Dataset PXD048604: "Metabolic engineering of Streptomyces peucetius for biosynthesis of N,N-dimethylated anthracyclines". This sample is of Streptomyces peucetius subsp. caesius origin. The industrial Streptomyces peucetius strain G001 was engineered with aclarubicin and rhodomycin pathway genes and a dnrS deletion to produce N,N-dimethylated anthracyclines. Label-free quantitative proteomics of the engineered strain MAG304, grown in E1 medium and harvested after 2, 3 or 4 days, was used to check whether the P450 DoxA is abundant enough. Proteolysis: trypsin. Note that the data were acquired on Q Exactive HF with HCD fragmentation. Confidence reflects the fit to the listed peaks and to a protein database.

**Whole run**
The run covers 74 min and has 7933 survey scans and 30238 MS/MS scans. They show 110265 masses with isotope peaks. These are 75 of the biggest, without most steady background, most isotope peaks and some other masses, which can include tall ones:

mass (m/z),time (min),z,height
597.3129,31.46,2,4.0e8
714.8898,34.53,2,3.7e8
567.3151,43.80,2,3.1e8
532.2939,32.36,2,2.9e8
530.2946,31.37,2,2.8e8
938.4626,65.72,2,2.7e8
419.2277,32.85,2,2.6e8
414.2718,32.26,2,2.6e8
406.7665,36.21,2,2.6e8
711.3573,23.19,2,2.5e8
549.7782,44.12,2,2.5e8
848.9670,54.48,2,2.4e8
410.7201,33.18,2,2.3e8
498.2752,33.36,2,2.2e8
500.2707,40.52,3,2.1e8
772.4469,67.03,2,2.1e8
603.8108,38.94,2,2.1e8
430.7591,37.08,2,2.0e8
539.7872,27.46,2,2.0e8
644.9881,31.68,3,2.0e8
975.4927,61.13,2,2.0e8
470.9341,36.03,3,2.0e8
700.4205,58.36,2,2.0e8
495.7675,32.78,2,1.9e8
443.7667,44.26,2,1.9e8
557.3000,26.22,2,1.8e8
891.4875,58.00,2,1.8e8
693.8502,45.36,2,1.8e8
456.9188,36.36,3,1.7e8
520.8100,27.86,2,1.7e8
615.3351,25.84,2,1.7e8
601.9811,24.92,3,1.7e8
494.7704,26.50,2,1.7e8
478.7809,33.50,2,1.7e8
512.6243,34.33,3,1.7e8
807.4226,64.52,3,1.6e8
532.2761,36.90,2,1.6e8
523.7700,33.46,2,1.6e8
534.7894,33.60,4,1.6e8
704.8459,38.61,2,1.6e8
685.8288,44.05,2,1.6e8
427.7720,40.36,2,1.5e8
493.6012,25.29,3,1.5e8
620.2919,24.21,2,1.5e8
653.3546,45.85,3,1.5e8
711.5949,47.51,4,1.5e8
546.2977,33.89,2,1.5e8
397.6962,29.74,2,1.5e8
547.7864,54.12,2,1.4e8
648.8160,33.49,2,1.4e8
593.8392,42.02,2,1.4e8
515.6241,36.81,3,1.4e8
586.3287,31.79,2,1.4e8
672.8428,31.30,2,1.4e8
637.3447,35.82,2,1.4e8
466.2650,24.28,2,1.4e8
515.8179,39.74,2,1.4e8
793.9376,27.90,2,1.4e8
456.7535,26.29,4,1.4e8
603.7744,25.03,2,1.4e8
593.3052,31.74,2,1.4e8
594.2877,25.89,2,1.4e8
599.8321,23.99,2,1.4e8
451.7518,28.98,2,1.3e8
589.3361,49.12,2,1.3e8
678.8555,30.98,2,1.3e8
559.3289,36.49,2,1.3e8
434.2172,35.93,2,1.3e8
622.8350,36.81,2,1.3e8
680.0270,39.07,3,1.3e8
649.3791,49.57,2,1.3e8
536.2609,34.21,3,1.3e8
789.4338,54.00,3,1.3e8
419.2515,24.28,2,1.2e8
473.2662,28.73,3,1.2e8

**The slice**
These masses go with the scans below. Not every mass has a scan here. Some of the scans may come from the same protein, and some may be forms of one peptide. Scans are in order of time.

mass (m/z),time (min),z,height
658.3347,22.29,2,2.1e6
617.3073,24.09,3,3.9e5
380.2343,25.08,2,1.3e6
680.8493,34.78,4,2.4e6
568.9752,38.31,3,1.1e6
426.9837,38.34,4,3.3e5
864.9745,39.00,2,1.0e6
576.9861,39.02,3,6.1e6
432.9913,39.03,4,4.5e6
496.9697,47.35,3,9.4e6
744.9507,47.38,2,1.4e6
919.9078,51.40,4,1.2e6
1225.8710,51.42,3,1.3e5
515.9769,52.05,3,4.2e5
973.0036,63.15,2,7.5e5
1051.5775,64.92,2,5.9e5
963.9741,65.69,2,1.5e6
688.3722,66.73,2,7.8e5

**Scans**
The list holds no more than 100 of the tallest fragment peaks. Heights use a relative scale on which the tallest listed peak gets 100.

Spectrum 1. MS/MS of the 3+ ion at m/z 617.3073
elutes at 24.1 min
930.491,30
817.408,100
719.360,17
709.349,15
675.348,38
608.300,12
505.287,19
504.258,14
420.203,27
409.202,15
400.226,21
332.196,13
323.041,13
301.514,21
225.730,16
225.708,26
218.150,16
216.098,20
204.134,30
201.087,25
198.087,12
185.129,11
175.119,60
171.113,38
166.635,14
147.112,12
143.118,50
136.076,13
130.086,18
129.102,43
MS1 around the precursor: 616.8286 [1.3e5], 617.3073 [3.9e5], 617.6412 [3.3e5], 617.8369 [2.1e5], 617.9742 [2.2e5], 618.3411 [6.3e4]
Annotation: 147.112 [y1+], 204.134 [y2+], 332.196 [y3+], 817.408 [y8+], 409.202 [y8++], 930.491 [y9+], 675.348 [y14++], 171.113 [b2+], 129.102 [y1-H2O+], 130.086 [y1-NH3+], 143.118 [a2+], 201.087 [internal-AE]
Proposed sequence: VAENSPAGGHLPTGTEQGK, probability 90%
From: NAD-glutamate dehydrogenase (OGH68_13615, A0ABY6I991)

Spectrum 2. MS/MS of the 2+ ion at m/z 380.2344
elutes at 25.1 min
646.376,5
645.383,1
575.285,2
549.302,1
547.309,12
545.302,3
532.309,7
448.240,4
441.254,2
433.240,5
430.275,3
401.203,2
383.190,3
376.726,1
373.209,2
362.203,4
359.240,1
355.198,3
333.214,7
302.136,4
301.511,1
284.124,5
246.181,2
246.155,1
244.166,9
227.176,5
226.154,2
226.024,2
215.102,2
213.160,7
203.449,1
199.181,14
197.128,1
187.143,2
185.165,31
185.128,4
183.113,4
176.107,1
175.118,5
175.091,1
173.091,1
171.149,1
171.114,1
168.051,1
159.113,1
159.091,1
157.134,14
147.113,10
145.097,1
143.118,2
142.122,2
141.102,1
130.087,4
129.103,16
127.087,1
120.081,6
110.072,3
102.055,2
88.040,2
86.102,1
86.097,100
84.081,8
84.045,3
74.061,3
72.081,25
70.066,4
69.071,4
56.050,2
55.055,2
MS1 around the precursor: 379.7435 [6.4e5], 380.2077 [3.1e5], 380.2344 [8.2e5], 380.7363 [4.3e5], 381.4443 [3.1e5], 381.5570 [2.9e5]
Annotation: 147.113 [y1+], 246.181 [y2+], 333.214 [y3+], 448.240 [y4+], 547.309 [y5+], 646.376 [y6+], 213.160 [b2+], 129.103 [y1-H2O+], 130.087 [y1-NH3+], 185.165 [a2+], 215.102 [internal-VD], 284.124 [internal-VDS-H2O], 302.136 [internal-VDS], 401.203 [internal-VVDS], 72.081 [immonium V], 84.081 [immonium K-NH3], 86.097 [immonium L/I], 88.040 [immonium D]
Proposed sequence: IVVDSVK, probability 99%
From: Bifunctional metallophosphatase/5'-nucleotidase (OGH68_16945, A0ABY6I8I0)

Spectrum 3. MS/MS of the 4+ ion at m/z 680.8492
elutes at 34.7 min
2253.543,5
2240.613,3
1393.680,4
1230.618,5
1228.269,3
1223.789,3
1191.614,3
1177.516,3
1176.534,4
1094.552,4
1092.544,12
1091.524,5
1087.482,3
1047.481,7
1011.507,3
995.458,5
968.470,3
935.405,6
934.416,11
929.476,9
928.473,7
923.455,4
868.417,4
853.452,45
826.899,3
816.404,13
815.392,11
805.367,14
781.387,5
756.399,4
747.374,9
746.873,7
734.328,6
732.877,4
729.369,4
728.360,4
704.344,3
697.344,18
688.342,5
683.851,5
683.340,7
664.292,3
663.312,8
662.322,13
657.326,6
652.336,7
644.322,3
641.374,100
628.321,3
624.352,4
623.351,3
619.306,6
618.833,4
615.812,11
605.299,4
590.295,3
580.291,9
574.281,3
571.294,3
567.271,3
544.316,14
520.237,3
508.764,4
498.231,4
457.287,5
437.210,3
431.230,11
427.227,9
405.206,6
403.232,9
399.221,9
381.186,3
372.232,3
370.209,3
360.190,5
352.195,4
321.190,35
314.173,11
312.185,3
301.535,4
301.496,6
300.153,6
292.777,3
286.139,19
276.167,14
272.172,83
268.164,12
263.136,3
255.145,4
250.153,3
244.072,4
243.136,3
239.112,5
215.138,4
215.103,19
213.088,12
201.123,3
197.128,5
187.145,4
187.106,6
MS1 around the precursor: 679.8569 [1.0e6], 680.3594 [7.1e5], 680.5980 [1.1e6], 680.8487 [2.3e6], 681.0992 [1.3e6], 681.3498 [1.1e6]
Annotation: 272.172 [y2+], 457.287 [y4+], 544.316 [y5+], 641.374 [y6+], 321.190 [y6++], 756.399 [y7+], 853.452 [y8+], 427.227 [y8++], 215.103 [b2+], 286.139 [b3+], 399.221 [b4+], 580.291 [b11++], 1230.618 [b12+], 615.812 [b12++], 1393.680 [b13+], 697.344 [b13++], 746.873 [b14++], 826.899 [b15++], 255.145 [y2-NH3+], 623.351 [y6-H2O+], 624.352 [y6-NH3+], 312.185 [y6-H2O++], 605.299 [y11-H2O++], 571.294 [b11-H2O++], 688.342 [b13-H2O++], 868.417 [b16-H2O++], 187.106 [a2+], 187.145 [internal-TI-CO], 197.128 [internal-TI-H2O], 201.123 [internal-VT], 213.088 [internal-PD], 215.138 [internal-TI], 239.112 [internal-HT], 263.136 [internal-YV], 300.153 [internal-DAL], 370.209 [internal-PSGK], 747.374 [b14++ isotope]
Proposed sequence: VDALVTGHTHQAYVC(cam)TIPDPSGKPR selected as M+1, probability 99%
From: Bifunctional metallophosphatase/5'-nucleotidase (OGH68_16945, A0ABY6I8I0)

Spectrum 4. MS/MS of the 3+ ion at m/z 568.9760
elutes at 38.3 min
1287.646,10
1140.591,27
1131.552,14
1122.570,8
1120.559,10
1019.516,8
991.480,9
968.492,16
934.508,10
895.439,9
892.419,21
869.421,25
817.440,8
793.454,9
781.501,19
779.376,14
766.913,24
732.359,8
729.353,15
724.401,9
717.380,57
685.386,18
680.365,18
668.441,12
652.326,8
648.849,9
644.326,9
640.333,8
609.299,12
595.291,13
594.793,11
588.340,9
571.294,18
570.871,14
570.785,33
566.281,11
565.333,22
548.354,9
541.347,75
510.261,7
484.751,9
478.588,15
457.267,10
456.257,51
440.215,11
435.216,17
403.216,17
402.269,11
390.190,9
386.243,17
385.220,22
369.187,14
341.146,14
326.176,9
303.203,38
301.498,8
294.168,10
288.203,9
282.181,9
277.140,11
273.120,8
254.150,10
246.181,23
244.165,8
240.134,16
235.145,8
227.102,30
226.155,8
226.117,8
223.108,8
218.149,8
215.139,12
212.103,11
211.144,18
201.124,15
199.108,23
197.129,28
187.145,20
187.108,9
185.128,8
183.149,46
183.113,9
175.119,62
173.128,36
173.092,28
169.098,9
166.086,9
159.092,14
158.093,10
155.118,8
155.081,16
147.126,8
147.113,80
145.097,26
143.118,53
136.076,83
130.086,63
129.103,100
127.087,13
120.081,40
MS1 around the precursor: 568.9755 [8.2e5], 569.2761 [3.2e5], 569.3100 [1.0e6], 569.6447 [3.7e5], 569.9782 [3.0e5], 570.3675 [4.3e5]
Annotation: 147.113 [y1+], 246.181 [y2+], 303.203 [y3+], 402.269 [y4+], 565.333 [y5+], 680.365 [y6+], 793.454 [y7+], 648.849 [y11++], 717.380 [y12++], 478.588 [y12+++], 766.913 [y13++], 817.440 [y14++], 173.092 [b2+], 1140.591 [b10+], 570.785 [b10++], 652.326 [b11++], 129.103 [y1-H2O+], 130.086 [y1-NH3+], 640.333 [y11-NH3++], 155.081 [b2-H2O+], 254.150 [b3-H2O+], 895.439 [b8-NH3+], 1122.570 [b10-H2O+], 145.097 [a2+], 244.165 [a3+], 136.076 [immonium Y]
Proposed sequence: ATVHRPSYLDYVGVK, probability 99%
From: NAD-glutamate dehydrogenase (OGH68_13615, A0ABY6I991)

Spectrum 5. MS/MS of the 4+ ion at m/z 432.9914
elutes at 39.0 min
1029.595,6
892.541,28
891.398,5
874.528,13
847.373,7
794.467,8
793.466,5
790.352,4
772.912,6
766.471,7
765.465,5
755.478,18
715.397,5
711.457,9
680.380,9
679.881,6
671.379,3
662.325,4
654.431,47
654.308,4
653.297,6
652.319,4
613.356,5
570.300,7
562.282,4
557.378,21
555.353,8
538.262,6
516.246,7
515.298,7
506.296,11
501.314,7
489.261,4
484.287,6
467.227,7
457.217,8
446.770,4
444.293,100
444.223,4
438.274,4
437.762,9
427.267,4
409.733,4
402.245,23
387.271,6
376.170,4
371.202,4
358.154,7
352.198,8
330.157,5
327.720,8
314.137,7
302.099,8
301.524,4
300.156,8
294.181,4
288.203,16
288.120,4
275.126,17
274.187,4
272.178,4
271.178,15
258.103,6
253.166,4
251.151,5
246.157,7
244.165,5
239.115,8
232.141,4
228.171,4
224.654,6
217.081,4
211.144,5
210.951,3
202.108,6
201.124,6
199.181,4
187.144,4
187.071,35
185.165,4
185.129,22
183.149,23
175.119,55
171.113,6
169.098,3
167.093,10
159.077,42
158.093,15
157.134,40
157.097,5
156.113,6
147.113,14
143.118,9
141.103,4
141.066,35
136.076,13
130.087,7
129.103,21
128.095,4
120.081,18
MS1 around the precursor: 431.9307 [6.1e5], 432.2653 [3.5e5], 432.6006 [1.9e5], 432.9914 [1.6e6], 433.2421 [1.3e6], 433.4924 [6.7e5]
Annotation: 175.119 [y1+], 288.203 [y2+], 387.271 [y3+], 444.293 [y4+], 557.378 [y5+], 654.431 [y6+], 327.720 [y6++], 755.478 [y7+], 892.541 [y8+], 446.770 [y8++], 1029.595 [y9+], 515.298 [y9++], 679.881 [y12++], 715.397 [y13++], 772.912 [y14++], 185.129 [b2+], 300.156 [b3+], 538.262 [b10++], 158.093 [y1-NH3+], 271.178 [y2-NH3+], 427.267 [y4-NH3+], 874.528 [y8-H2O+], 506.296 [y9-H2O++], 157.134 [a2+], 129.103 [internal-GV-CO], 143.118 [internal-IG-CO], 157.097 [internal-GV], 159.077 [internal-AD-CO], 171.113 [internal-IG], 183.149 [internal-PI-CO], 187.071 [internal-AD], 211.144 [internal-PI], 217.081 [internal-DT], 239.115 [internal-HT], 251.151 [internal-LH], 275.126 [internal-HH], 288.120 [internal-ADT], 302.099 [internal-DAD], 352.198 [internal-TLH], 376.170 [internal-HHT], 467.227 [internal-DTLH], 489.261 [internal-TLHH]
Proposed sequence: LADADTLHHTPIGVLR, probability 99%
From: 2-oxoacid:ferredoxin oxidoreductase subunit beta (OGH68_21400, A0ABY6I9R9)
Probably mixed in: GQLRPAGLVGLGR (3+, m/z 431.93): 232.141 [y2+], 402.245 [y4+], 501.314 [y5+], 680.380 [b7+], 793.466 [b8+]

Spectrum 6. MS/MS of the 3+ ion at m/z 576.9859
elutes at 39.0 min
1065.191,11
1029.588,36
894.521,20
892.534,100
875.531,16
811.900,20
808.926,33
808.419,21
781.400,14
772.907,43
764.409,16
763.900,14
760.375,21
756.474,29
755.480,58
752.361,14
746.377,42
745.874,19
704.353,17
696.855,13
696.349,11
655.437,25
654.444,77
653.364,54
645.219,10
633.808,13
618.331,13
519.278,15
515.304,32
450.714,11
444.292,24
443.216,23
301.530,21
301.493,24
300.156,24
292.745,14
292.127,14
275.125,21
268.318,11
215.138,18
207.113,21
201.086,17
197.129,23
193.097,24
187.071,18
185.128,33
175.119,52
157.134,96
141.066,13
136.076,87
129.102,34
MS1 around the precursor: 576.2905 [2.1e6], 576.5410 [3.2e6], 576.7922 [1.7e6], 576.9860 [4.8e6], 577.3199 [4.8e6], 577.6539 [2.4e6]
Same neutral mass as scan 5, in a different charge state and at about the same time. The peaks in common include scan 5's b3+, y1+, y4+, y7+, y8+, y9+, y9++ and y14++.
Annotation: 175.119 [y1+], 444.292 [y4+], 755.480 [y7+], 892.534 [y8+], 1029.588 [y9+], 515.304 [y9++], 772.907 [y14++], 808.419 [y15++], 185.128 [b2+], 300.156 [b3+], 763.900 [y14-H2O++], 764.409 [y14-NH3++], 157.134 [a2+], 808.926 [y15++ isotope]
Proposed sequence: LADADTLHHTPIGVLR, probability 99%
From: 2-oxoacid:ferredoxin oxidoreductase subunit beta (OGH68_21400, A0ABY6I9R9)

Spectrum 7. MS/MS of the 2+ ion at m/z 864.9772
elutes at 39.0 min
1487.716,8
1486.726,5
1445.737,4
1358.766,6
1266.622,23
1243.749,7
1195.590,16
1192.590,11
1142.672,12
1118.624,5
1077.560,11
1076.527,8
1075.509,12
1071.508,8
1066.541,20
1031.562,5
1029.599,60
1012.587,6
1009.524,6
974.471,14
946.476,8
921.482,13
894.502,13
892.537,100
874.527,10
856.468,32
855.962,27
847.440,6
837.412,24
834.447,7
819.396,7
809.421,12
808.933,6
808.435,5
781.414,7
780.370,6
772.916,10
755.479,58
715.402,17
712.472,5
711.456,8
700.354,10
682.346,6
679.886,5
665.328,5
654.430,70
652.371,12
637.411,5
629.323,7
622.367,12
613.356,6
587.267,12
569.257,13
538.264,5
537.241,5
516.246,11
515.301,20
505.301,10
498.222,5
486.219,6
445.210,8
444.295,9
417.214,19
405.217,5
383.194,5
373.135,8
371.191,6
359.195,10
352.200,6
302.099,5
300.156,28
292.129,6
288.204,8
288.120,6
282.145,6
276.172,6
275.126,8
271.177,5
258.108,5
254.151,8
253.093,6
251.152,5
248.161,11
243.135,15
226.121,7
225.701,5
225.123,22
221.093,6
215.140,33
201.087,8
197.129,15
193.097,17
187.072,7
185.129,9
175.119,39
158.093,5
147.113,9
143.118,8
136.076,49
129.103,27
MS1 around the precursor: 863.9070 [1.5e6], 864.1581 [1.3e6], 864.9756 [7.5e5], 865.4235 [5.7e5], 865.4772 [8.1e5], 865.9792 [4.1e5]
Same neutral mass as scan 5, in a different charge state and at about the same time. The peaks in common include that scan's y6+, y7+, y8+, y9+, y9++, y12++, y13++ and y14++.
Annotation: 175.119 [y1+], 288.204 [y2+], 444.295 [y4+], 654.430 [y6+], 755.479 [y7+], 892.537 [y8+], 1029.599 [y9+], 515.301 [y9++], 1142.672 [y10+], 622.367 [y11++], 1358.766 [y12+], 679.886 [y12++], 715.402 [y13++], 772.916 [y14++], 808.435 [y15++], 185.129 [b2+], 300.156 [b3+], 371.191 [b4+], 486.219 [b5+], 587.267 [b6+], 700.354 [b7+], 837.412 [b8+], 974.471 [b9+], 1075.509 [b10+], 538.264 [b10++], 158.093 [y1-NH3+], 271.177 [y2-NH3+], 637.411 [y6-NH3+], 874.527 [y8-H2O+], 613.356 [y11-H2O++], 282.145 [b3-H2O+], 569.257 [b6-H2O+], 682.346 [b7-H2O+], 819.396 [b8-H2O+], 809.421 [a8+], 946.476 [a9+], 855.962 [p-H2O++], 856.468 [p-NH3++], 187.072 [internal-AD], 197.129 [internal-TL-H2O], 215.140 [internal-TL], 251.152 [internal-LH], 258.108 [internal-ADA], 275.126 [internal-HH], 288.120 [internal-ADT], 302.099 [internal-DAD], 352.200 [internal-TLH], 373.135 [internal-ADAD], 808.933 [y15++ isotope]
Proposed sequence: LADADTLHHTPIGVLR, probability 99%
From: 2-oxoacid:ferredoxin oxidoreductase subunit beta (OGH68_21400, A0ABY6I9R9)
Probably mixed in: ELGYAEGDIEFKETK (2+, m/z 864.92): 147.113 [y1+], 243.135 [b2+], 248.161 [y2+], 505.301 [y4+], 652.371 [y5+], 781.414 [y6+], 1009.524 [y8+], 1066.541 [y9+], 1195.590 [y10+], 1266.622 [y11+]

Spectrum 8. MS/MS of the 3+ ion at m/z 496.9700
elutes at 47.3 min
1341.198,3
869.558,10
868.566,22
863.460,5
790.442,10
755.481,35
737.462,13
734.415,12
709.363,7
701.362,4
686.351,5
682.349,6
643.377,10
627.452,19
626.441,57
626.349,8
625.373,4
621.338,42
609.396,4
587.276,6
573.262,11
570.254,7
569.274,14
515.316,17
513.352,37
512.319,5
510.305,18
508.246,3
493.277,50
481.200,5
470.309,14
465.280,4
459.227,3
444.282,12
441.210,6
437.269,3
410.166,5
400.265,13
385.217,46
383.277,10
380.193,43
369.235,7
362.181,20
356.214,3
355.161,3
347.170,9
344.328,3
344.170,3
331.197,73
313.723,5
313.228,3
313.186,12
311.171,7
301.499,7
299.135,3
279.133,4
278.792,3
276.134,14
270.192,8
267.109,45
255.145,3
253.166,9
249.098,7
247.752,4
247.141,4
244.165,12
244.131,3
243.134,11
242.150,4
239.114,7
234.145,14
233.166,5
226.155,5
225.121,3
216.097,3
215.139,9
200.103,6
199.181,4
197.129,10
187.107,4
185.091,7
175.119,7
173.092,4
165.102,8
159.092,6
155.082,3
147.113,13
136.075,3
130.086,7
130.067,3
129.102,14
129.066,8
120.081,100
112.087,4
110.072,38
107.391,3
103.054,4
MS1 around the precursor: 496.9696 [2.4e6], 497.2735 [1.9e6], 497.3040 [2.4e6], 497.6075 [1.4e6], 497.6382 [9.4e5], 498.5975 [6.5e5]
Annotation: 147.113 [y1+], 244.165 [y2+], 400.265 [y3+], 513.352 [y4+], 626.441 [y5+], 313.723 [y5++], 755.481 [y6+], 868.566 [y7+], 267.109 [b2+], 380.193 [b3+], 493.277 [b4+], 247.141 [b4++], 621.338 [b5+], 311.171 [b5++], 734.415 [b6+], 863.460 [b7+], 129.102 [y1-H2O+], 130.086 [y1-NH3+], 226.155 [y2-H2O+], 609.396 [y5-NH3+], 737.462 [y6-H2O+], 369.235 [y6-H2O++], 249.098 [b2-H2O+], 362.181 [b3-H2O+], 239.114 [a2+], 465.280 [a4+], 215.139 [internal-EI-CO], 242.150 [internal-LQ], 243.134 [internal-EI], 270.192 [internal-LR], 383.277 [internal-LLR], 512.319 [internal-ELLR], 110.072 [immonium H], 112.087 [immonium R-NH3]
Proposed sequence: HEILQLELLRPK, probability 99%
Probably mixed in: QSQTAALFQALPSK (3+, m/z 497.27): 216.097 [b2+], 234.145 [y2+], 331.197 [y3+], 444.282 [y4+], 515.316 [y5+], 587.276 [b6+], 643.377 [y6+], 790.442 [y7+]

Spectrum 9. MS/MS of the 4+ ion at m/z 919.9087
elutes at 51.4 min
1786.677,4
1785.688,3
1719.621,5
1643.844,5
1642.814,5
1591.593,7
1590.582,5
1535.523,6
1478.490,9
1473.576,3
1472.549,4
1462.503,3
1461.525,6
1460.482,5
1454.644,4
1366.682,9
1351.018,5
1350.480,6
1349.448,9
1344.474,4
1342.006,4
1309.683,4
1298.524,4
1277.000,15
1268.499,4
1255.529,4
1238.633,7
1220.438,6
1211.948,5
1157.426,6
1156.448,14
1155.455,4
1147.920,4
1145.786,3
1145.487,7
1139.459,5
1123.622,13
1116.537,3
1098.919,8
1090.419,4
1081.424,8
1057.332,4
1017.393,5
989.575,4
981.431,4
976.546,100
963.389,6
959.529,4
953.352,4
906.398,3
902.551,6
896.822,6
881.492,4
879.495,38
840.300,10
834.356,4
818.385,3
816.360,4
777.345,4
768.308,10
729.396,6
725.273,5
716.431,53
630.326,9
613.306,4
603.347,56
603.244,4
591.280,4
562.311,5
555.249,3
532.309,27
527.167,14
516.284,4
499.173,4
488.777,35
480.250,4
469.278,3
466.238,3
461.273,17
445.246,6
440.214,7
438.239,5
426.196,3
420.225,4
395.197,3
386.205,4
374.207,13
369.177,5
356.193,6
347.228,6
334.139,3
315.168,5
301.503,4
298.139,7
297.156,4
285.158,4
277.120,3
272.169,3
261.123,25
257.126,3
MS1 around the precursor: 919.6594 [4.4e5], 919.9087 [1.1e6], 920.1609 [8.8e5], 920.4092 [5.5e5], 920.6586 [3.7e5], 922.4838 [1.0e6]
Annotation: 347.228 [y3+], 461.273 [y4+], 532.309 [y5+], 603.347 [y6+], 716.431 [y7+], 879.495 [y8+], 976.546 [y9+], 488.777 [y9++], 1123.622 [y10+], 562.311 [y10++], 1238.633 [y11+], 1309.683 [y12+], 1366.682 [y13+], 1642.814 [y15+], 1454.644 [y26++], 1145.487 [y31+++], 768.308 [b7+], 1081.424 [b10+], 1590.582 [b14+], 1719.621 [b15+], 1017.393 [b18++], 1155.455 [b20++], 1277.000 [b23++], 959.529 [y9-NH3+], 1268.499 [b23-NH3++], 1342.006 [b24-NH3++], 257.126 [internal-AAN], 261.123 [internal-PY], 277.120 [internal-EF], 297.156 [internal-EGK-H2O], 315.168 [internal-EGK], 334.139 [internal-FEG], 356.193 [internal-AANV], 374.207 [internal-PYL], 386.205 [internal-ANVT], 445.246 [internal-PYLA], 516.284 [internal-PYLAA], 630.326 [internal-PYLAAN], 1591.593 [b14+ isotope]
Proposed sequence: LQN(deam)GGC(cam)HPTDGC(cam)YEEGKEFEGADFPYLAANVTK selected as M+1, probability 85% or LQ(deam)NGGC(cam)HPTDGC(cam)YEEGKEFEGADFPYLAANVTK selected as M+1, probability 5%
From: Bifunctional metallophosphatase/5'-nucleotidase (OGH68_16945, A0ABY6I8I0)

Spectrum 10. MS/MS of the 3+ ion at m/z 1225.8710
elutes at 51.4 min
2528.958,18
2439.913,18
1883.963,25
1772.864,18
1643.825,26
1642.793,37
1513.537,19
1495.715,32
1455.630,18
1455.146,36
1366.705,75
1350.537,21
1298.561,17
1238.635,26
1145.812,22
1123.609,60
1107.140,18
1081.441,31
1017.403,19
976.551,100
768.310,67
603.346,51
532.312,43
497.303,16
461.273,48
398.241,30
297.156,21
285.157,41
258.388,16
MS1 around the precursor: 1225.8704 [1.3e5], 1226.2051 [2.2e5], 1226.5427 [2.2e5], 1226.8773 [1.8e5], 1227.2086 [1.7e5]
Annotation: 461.273 [y4+], 532.312 [y5+], 603.346 [y6+], 976.551 [y9+], 1123.609 [y10+], 1238.635 [y11+], 1366.705 [y13+], 1495.715 [y14+], 1642.793 [y15+], 768.310 [b7+], 1081.441 [b10+], 1017.403 [b18++], 1350.537 [b24++], 285.157 [internal-ANV]
Proposed sequence: LQN(deam)GGC(cam)HPTDGC(cam)YEEGKEFEGADFPYLAANVTK, probability 85%
From: Bifunctional metallophosphatase/5'-nucleotidase (OGH68_16945, A0ABY6I8I0)

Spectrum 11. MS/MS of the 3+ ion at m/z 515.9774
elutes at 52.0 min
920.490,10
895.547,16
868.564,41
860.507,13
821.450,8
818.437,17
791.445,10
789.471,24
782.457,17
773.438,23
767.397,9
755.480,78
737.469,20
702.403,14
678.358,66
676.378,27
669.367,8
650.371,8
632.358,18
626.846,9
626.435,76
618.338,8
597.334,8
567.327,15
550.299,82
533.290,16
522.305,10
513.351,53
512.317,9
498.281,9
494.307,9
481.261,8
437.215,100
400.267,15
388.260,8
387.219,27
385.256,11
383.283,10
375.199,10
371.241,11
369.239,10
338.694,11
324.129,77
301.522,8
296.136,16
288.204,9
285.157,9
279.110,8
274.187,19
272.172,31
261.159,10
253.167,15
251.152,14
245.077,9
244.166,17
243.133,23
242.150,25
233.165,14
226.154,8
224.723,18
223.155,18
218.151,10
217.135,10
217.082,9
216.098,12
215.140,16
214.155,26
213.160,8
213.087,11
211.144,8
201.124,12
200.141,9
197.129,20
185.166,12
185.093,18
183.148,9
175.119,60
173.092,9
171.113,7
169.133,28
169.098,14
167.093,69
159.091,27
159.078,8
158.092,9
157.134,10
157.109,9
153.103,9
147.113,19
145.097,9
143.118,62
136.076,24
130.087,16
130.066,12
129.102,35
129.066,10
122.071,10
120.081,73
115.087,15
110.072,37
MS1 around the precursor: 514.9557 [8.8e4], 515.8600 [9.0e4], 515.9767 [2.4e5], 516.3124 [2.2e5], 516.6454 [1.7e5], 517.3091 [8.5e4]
Annotation: 147.113 [y1+], 244.166 [y2+], 400.267 [y3+], 513.351 [y4+], 626.435 [y5+], 755.480 [y6+], 868.564 [y7+], 324.129 [b2+], 437.215 [b3+], 550.299 [b4+], 678.358 [b5+], 791.445 [b6+], 920.490 [b7+], 129.102 [y1-H2O+], 130.087 [y1-NH3+], 226.154 [y2-H2O+], 737.469 [y6-H2O+], 369.239 [y6-H2O++], 773.438 [b6-H2O+], 387.219 [b6-H2O++], 167.093 [a1+], 296.136 [a2+], 522.305 [a4+], 214.155 [internal-LQ-CO], 215.140 [internal-EI-CO], 242.150 [internal-LQ], 243.133 [internal-EI], 512.317 [internal-ELLR], 110.072 [immonium H]
Proposed sequence: (cam)-HEILQLELLRPK, probability 40% or H(cam)EILQLELLRPK, probability 20% or HE(cam)ILQLELLRPK, probability 10%

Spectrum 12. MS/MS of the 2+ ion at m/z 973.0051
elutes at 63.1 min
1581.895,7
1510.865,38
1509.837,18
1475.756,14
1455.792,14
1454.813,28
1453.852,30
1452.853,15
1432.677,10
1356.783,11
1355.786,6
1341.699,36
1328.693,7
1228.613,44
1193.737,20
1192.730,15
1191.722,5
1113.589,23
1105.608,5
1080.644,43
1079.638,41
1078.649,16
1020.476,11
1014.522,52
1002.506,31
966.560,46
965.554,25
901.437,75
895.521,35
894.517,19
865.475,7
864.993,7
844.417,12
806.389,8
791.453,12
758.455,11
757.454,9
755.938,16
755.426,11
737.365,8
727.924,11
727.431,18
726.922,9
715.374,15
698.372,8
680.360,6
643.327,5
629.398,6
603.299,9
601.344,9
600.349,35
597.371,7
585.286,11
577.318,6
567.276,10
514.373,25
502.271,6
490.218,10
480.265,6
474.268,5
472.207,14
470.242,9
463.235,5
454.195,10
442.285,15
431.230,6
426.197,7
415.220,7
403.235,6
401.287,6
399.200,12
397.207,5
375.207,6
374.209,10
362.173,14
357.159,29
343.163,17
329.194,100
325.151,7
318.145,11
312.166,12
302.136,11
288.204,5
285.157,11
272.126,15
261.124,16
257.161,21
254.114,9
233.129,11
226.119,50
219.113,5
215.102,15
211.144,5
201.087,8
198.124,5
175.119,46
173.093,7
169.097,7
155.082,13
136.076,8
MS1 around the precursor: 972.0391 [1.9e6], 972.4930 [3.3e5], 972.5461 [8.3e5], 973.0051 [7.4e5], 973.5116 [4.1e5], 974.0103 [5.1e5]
Annotation: 175.119 [y1+], 329.194 [y3+], 600.349 [y6+], 715.374 [y7+], 844.417 [y8+], 901.437 [y9+], 1014.522 [y10+], 1113.589 [y11+], 1228.613 [y12+], 1341.699 [y13+], 490.218 [b5+], 603.299 [b6+], 312.166 [y3-NH3+], 272.126 [b3-H2O+], 343.163 [b4-H2O+], 472.207 [b5-H2O+], 585.286 [b6-H2O+], 698.372 [b7-H2O+], 302.136 [internal-TAE], 415.220 [internal-TAEL]
Proposed sequence: STTAELLDVLGEDSALPGR selected as M+1, probability 90%

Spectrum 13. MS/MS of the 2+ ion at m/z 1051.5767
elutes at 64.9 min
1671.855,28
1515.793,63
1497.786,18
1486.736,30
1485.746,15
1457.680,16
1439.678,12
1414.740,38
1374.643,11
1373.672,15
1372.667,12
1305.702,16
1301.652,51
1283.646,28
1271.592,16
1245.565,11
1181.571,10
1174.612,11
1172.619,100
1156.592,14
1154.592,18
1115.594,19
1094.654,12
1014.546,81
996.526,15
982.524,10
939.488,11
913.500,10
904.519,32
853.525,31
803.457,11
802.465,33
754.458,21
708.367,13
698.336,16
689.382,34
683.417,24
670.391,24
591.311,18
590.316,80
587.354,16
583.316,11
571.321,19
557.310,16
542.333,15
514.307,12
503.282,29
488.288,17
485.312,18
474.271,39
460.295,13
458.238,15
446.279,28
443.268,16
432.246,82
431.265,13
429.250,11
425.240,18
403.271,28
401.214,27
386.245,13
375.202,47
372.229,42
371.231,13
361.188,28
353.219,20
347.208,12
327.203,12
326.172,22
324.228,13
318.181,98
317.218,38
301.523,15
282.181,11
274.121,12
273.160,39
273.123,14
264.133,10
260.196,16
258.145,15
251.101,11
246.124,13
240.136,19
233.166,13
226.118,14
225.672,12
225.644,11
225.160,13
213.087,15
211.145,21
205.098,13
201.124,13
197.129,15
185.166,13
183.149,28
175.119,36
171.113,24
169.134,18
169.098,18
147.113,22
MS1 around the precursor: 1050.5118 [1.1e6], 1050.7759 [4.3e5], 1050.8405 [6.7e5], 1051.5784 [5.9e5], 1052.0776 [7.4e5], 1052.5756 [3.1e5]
Annotation: 147.113 [y1+], 260.196 [y2+], 317.218 [y3+], 432.246 [y4+], 503.282 [y5+], 590.316 [y6+], 689.382 [y7+], 802.465 [y8+], 1014.546 [y10+], 1115.594 [y11+], 1172.619 [y12+], 1301.652 [y13+], 1414.740 [y14+], 1515.793 [y15+], 171.113 [b2+], 318.181 [b3+], 431.265 [b4+], 488.288 [b5+], 587.354 [b6+], 1283.646 [y13-H2O+], 1497.786 [y15-H2O+], 670.391 [b7-H2O+], 403.271 [a4+], 460.295 [a5+], 201.124 [internal-VT], 205.098 [internal-GF], 213.087 [internal-PD], 240.136 [internal-GVT-H2O], 258.145 [internal-GVT], 326.172 [internal-PDI], 371.231 [internal-IGVT], 375.202 [internal-GFIG], 425.240 [internal-PDIV]
Proposed sequence: IGFIGVTLEGTPDIVSAN(deam)GIK, probability 99%
From: Bifunctional metallophosphatase/5'-nucleotidase (OGH68_16945, A0ABY6I8I0)

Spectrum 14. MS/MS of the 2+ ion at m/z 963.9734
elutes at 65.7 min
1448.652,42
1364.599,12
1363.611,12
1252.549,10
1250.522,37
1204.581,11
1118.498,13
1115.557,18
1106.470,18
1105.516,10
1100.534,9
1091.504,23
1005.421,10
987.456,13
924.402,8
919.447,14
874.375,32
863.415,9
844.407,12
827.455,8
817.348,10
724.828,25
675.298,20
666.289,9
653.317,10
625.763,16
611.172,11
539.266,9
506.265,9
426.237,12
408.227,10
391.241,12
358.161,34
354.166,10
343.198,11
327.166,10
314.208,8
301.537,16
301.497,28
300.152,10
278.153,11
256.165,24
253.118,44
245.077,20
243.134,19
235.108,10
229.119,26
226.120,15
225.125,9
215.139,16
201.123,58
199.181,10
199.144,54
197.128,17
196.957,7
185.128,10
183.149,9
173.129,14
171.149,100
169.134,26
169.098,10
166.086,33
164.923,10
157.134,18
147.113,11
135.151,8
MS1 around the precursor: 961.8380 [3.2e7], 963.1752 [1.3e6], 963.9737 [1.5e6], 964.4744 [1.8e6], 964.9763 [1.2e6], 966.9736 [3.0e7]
Annotation: none
Proposed sequence: unassigned

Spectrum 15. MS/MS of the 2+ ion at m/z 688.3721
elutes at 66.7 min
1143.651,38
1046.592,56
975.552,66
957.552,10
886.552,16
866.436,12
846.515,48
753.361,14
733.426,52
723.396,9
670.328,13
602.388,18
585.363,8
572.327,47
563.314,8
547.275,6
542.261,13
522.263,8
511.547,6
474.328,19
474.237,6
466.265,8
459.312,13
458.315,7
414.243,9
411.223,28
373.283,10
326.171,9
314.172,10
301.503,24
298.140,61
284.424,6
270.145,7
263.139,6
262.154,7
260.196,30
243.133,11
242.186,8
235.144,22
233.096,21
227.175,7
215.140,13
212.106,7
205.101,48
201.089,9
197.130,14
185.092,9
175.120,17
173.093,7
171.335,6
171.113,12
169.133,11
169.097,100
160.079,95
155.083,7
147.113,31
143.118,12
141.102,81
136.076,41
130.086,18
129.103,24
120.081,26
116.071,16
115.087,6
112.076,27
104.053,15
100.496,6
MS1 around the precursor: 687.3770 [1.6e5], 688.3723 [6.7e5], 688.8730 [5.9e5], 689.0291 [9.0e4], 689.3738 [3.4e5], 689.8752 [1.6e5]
Annotation: 147.113 [y1+], 260.196 [y2+], 373.283 [y3+], 474.328 [y4+], 602.388 [y5+], 733.426 [y6+], 846.515 [y7+], 975.552 [y8+], 1046.592 [y9+], 1143.651 [y10+], 572.327 [y10++], 233.096 [b2+], 129.103 [y1-H2O+], 130.086 [y1-NH3+], 242.186 [y2-H2O+], 585.363 [y5-NH3+], 957.552 [y8-H2O+], 563.314 [y10-H2O++], 205.101 [a2+], 270.145 [internal-TPA], 298.140 [internal-PAE], 314.172 [internal-AEL], 411.223 [internal-PAEL], 474.237 [internal-LMQT], 542.261 [internal-PAELM], 670.328 [internal-PAELMQ], 104.053 [immonium M]
Proposed sequence: MTPAELMQTILK, probability 99%
From: NAD-glutamate dehydrogenase (OGH68_13615, A0ABY6I991)

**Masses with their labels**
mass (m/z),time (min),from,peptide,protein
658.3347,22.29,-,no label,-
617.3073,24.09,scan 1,VAENSPAGGHLPTGTEQGK,NAD-glutamate dehydrogenase (A0ABY6I991)
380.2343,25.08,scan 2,IVVDSVK,Bifunctional metallophosphatase/5'-nucleotidase (A0ABY6I8I0)
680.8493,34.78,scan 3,VDALVTGHTHQAYVC(cam)TIPDPSGKPR selected as M+1,Bifunctional metallophosphatase/5'-nucleotidase (A0ABY6I8I0)
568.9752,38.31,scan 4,ATVHRPSYLDYVGVK,NAD-glutamate dehydrogenase (A0ABY6I991)
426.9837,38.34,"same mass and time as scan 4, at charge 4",ATVHRPSYLDYVGVK,NAD-glutamate dehydrogenase (A0ABY6I991)
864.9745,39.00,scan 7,LADADTLHHTPIGVLR,2-oxoacid:ferredoxin oxidoreductase subunit beta (A0ABY6I9R9)
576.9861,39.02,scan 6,LADADTLHHTPIGVLR,2-oxoacid:ferredoxin oxidoreductase subunit beta (A0ABY6I9R9)
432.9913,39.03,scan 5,LADADTLHHTPIGVLR,2-oxoacid:ferredoxin oxidoreductase subunit beta (A0ABY6I9R9)
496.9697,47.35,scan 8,HEILQLELLRPK,-
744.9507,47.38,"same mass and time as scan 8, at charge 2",HEILQLELLRPK,-
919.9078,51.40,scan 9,LQN(deam)GGC(cam)HPTDGC(cam)YEEGKEFEGADFPYLAANVTK selected as M+1,Bifunctional metallophosphatase/5'-nucleotidase (A0ABY6I8I0)
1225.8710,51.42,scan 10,LQN(deam)GGC(cam)HPTDGC(cam)YEEGKEFEGADFPYLAANVTK,Bifunctional metallophosphatase/5'-nucleotidase (A0ABY6I8I0)
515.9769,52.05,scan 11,(cam)-HEILQLELLRPK (only a guess),-
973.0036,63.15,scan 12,STTAELLDVLGEDSALPGR selected as M+1,-
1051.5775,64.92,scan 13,IGFIGVTLEGTPDIVSAN(deam)GIK,Bifunctional metallophosphatase/5'-nucleotidase (A0ABY6I8I0)
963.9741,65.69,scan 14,no label,-
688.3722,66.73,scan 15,MTPAELMQTILK,NAD-glutamate dehydrogenase (A0ABY6I991)

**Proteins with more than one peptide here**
- Scans 1, 4 and 15: 3 peptides of NAD-glutamate dehydrogenase (OGH68_13615, A0ABY6I991). These scans cover residues 19-37, 322-336 and 1110-1121 of its 1644 residues.
- Scans 2, 3, 9, 10 and 13: 4 peptides of Bifunctional metallophosphatase/5'-nucleotidase (OGH68_16945, A0ABY6I8I0). These scans cover residues 165-197, 218-238, 307-331 and 528-534 of its 606 residues.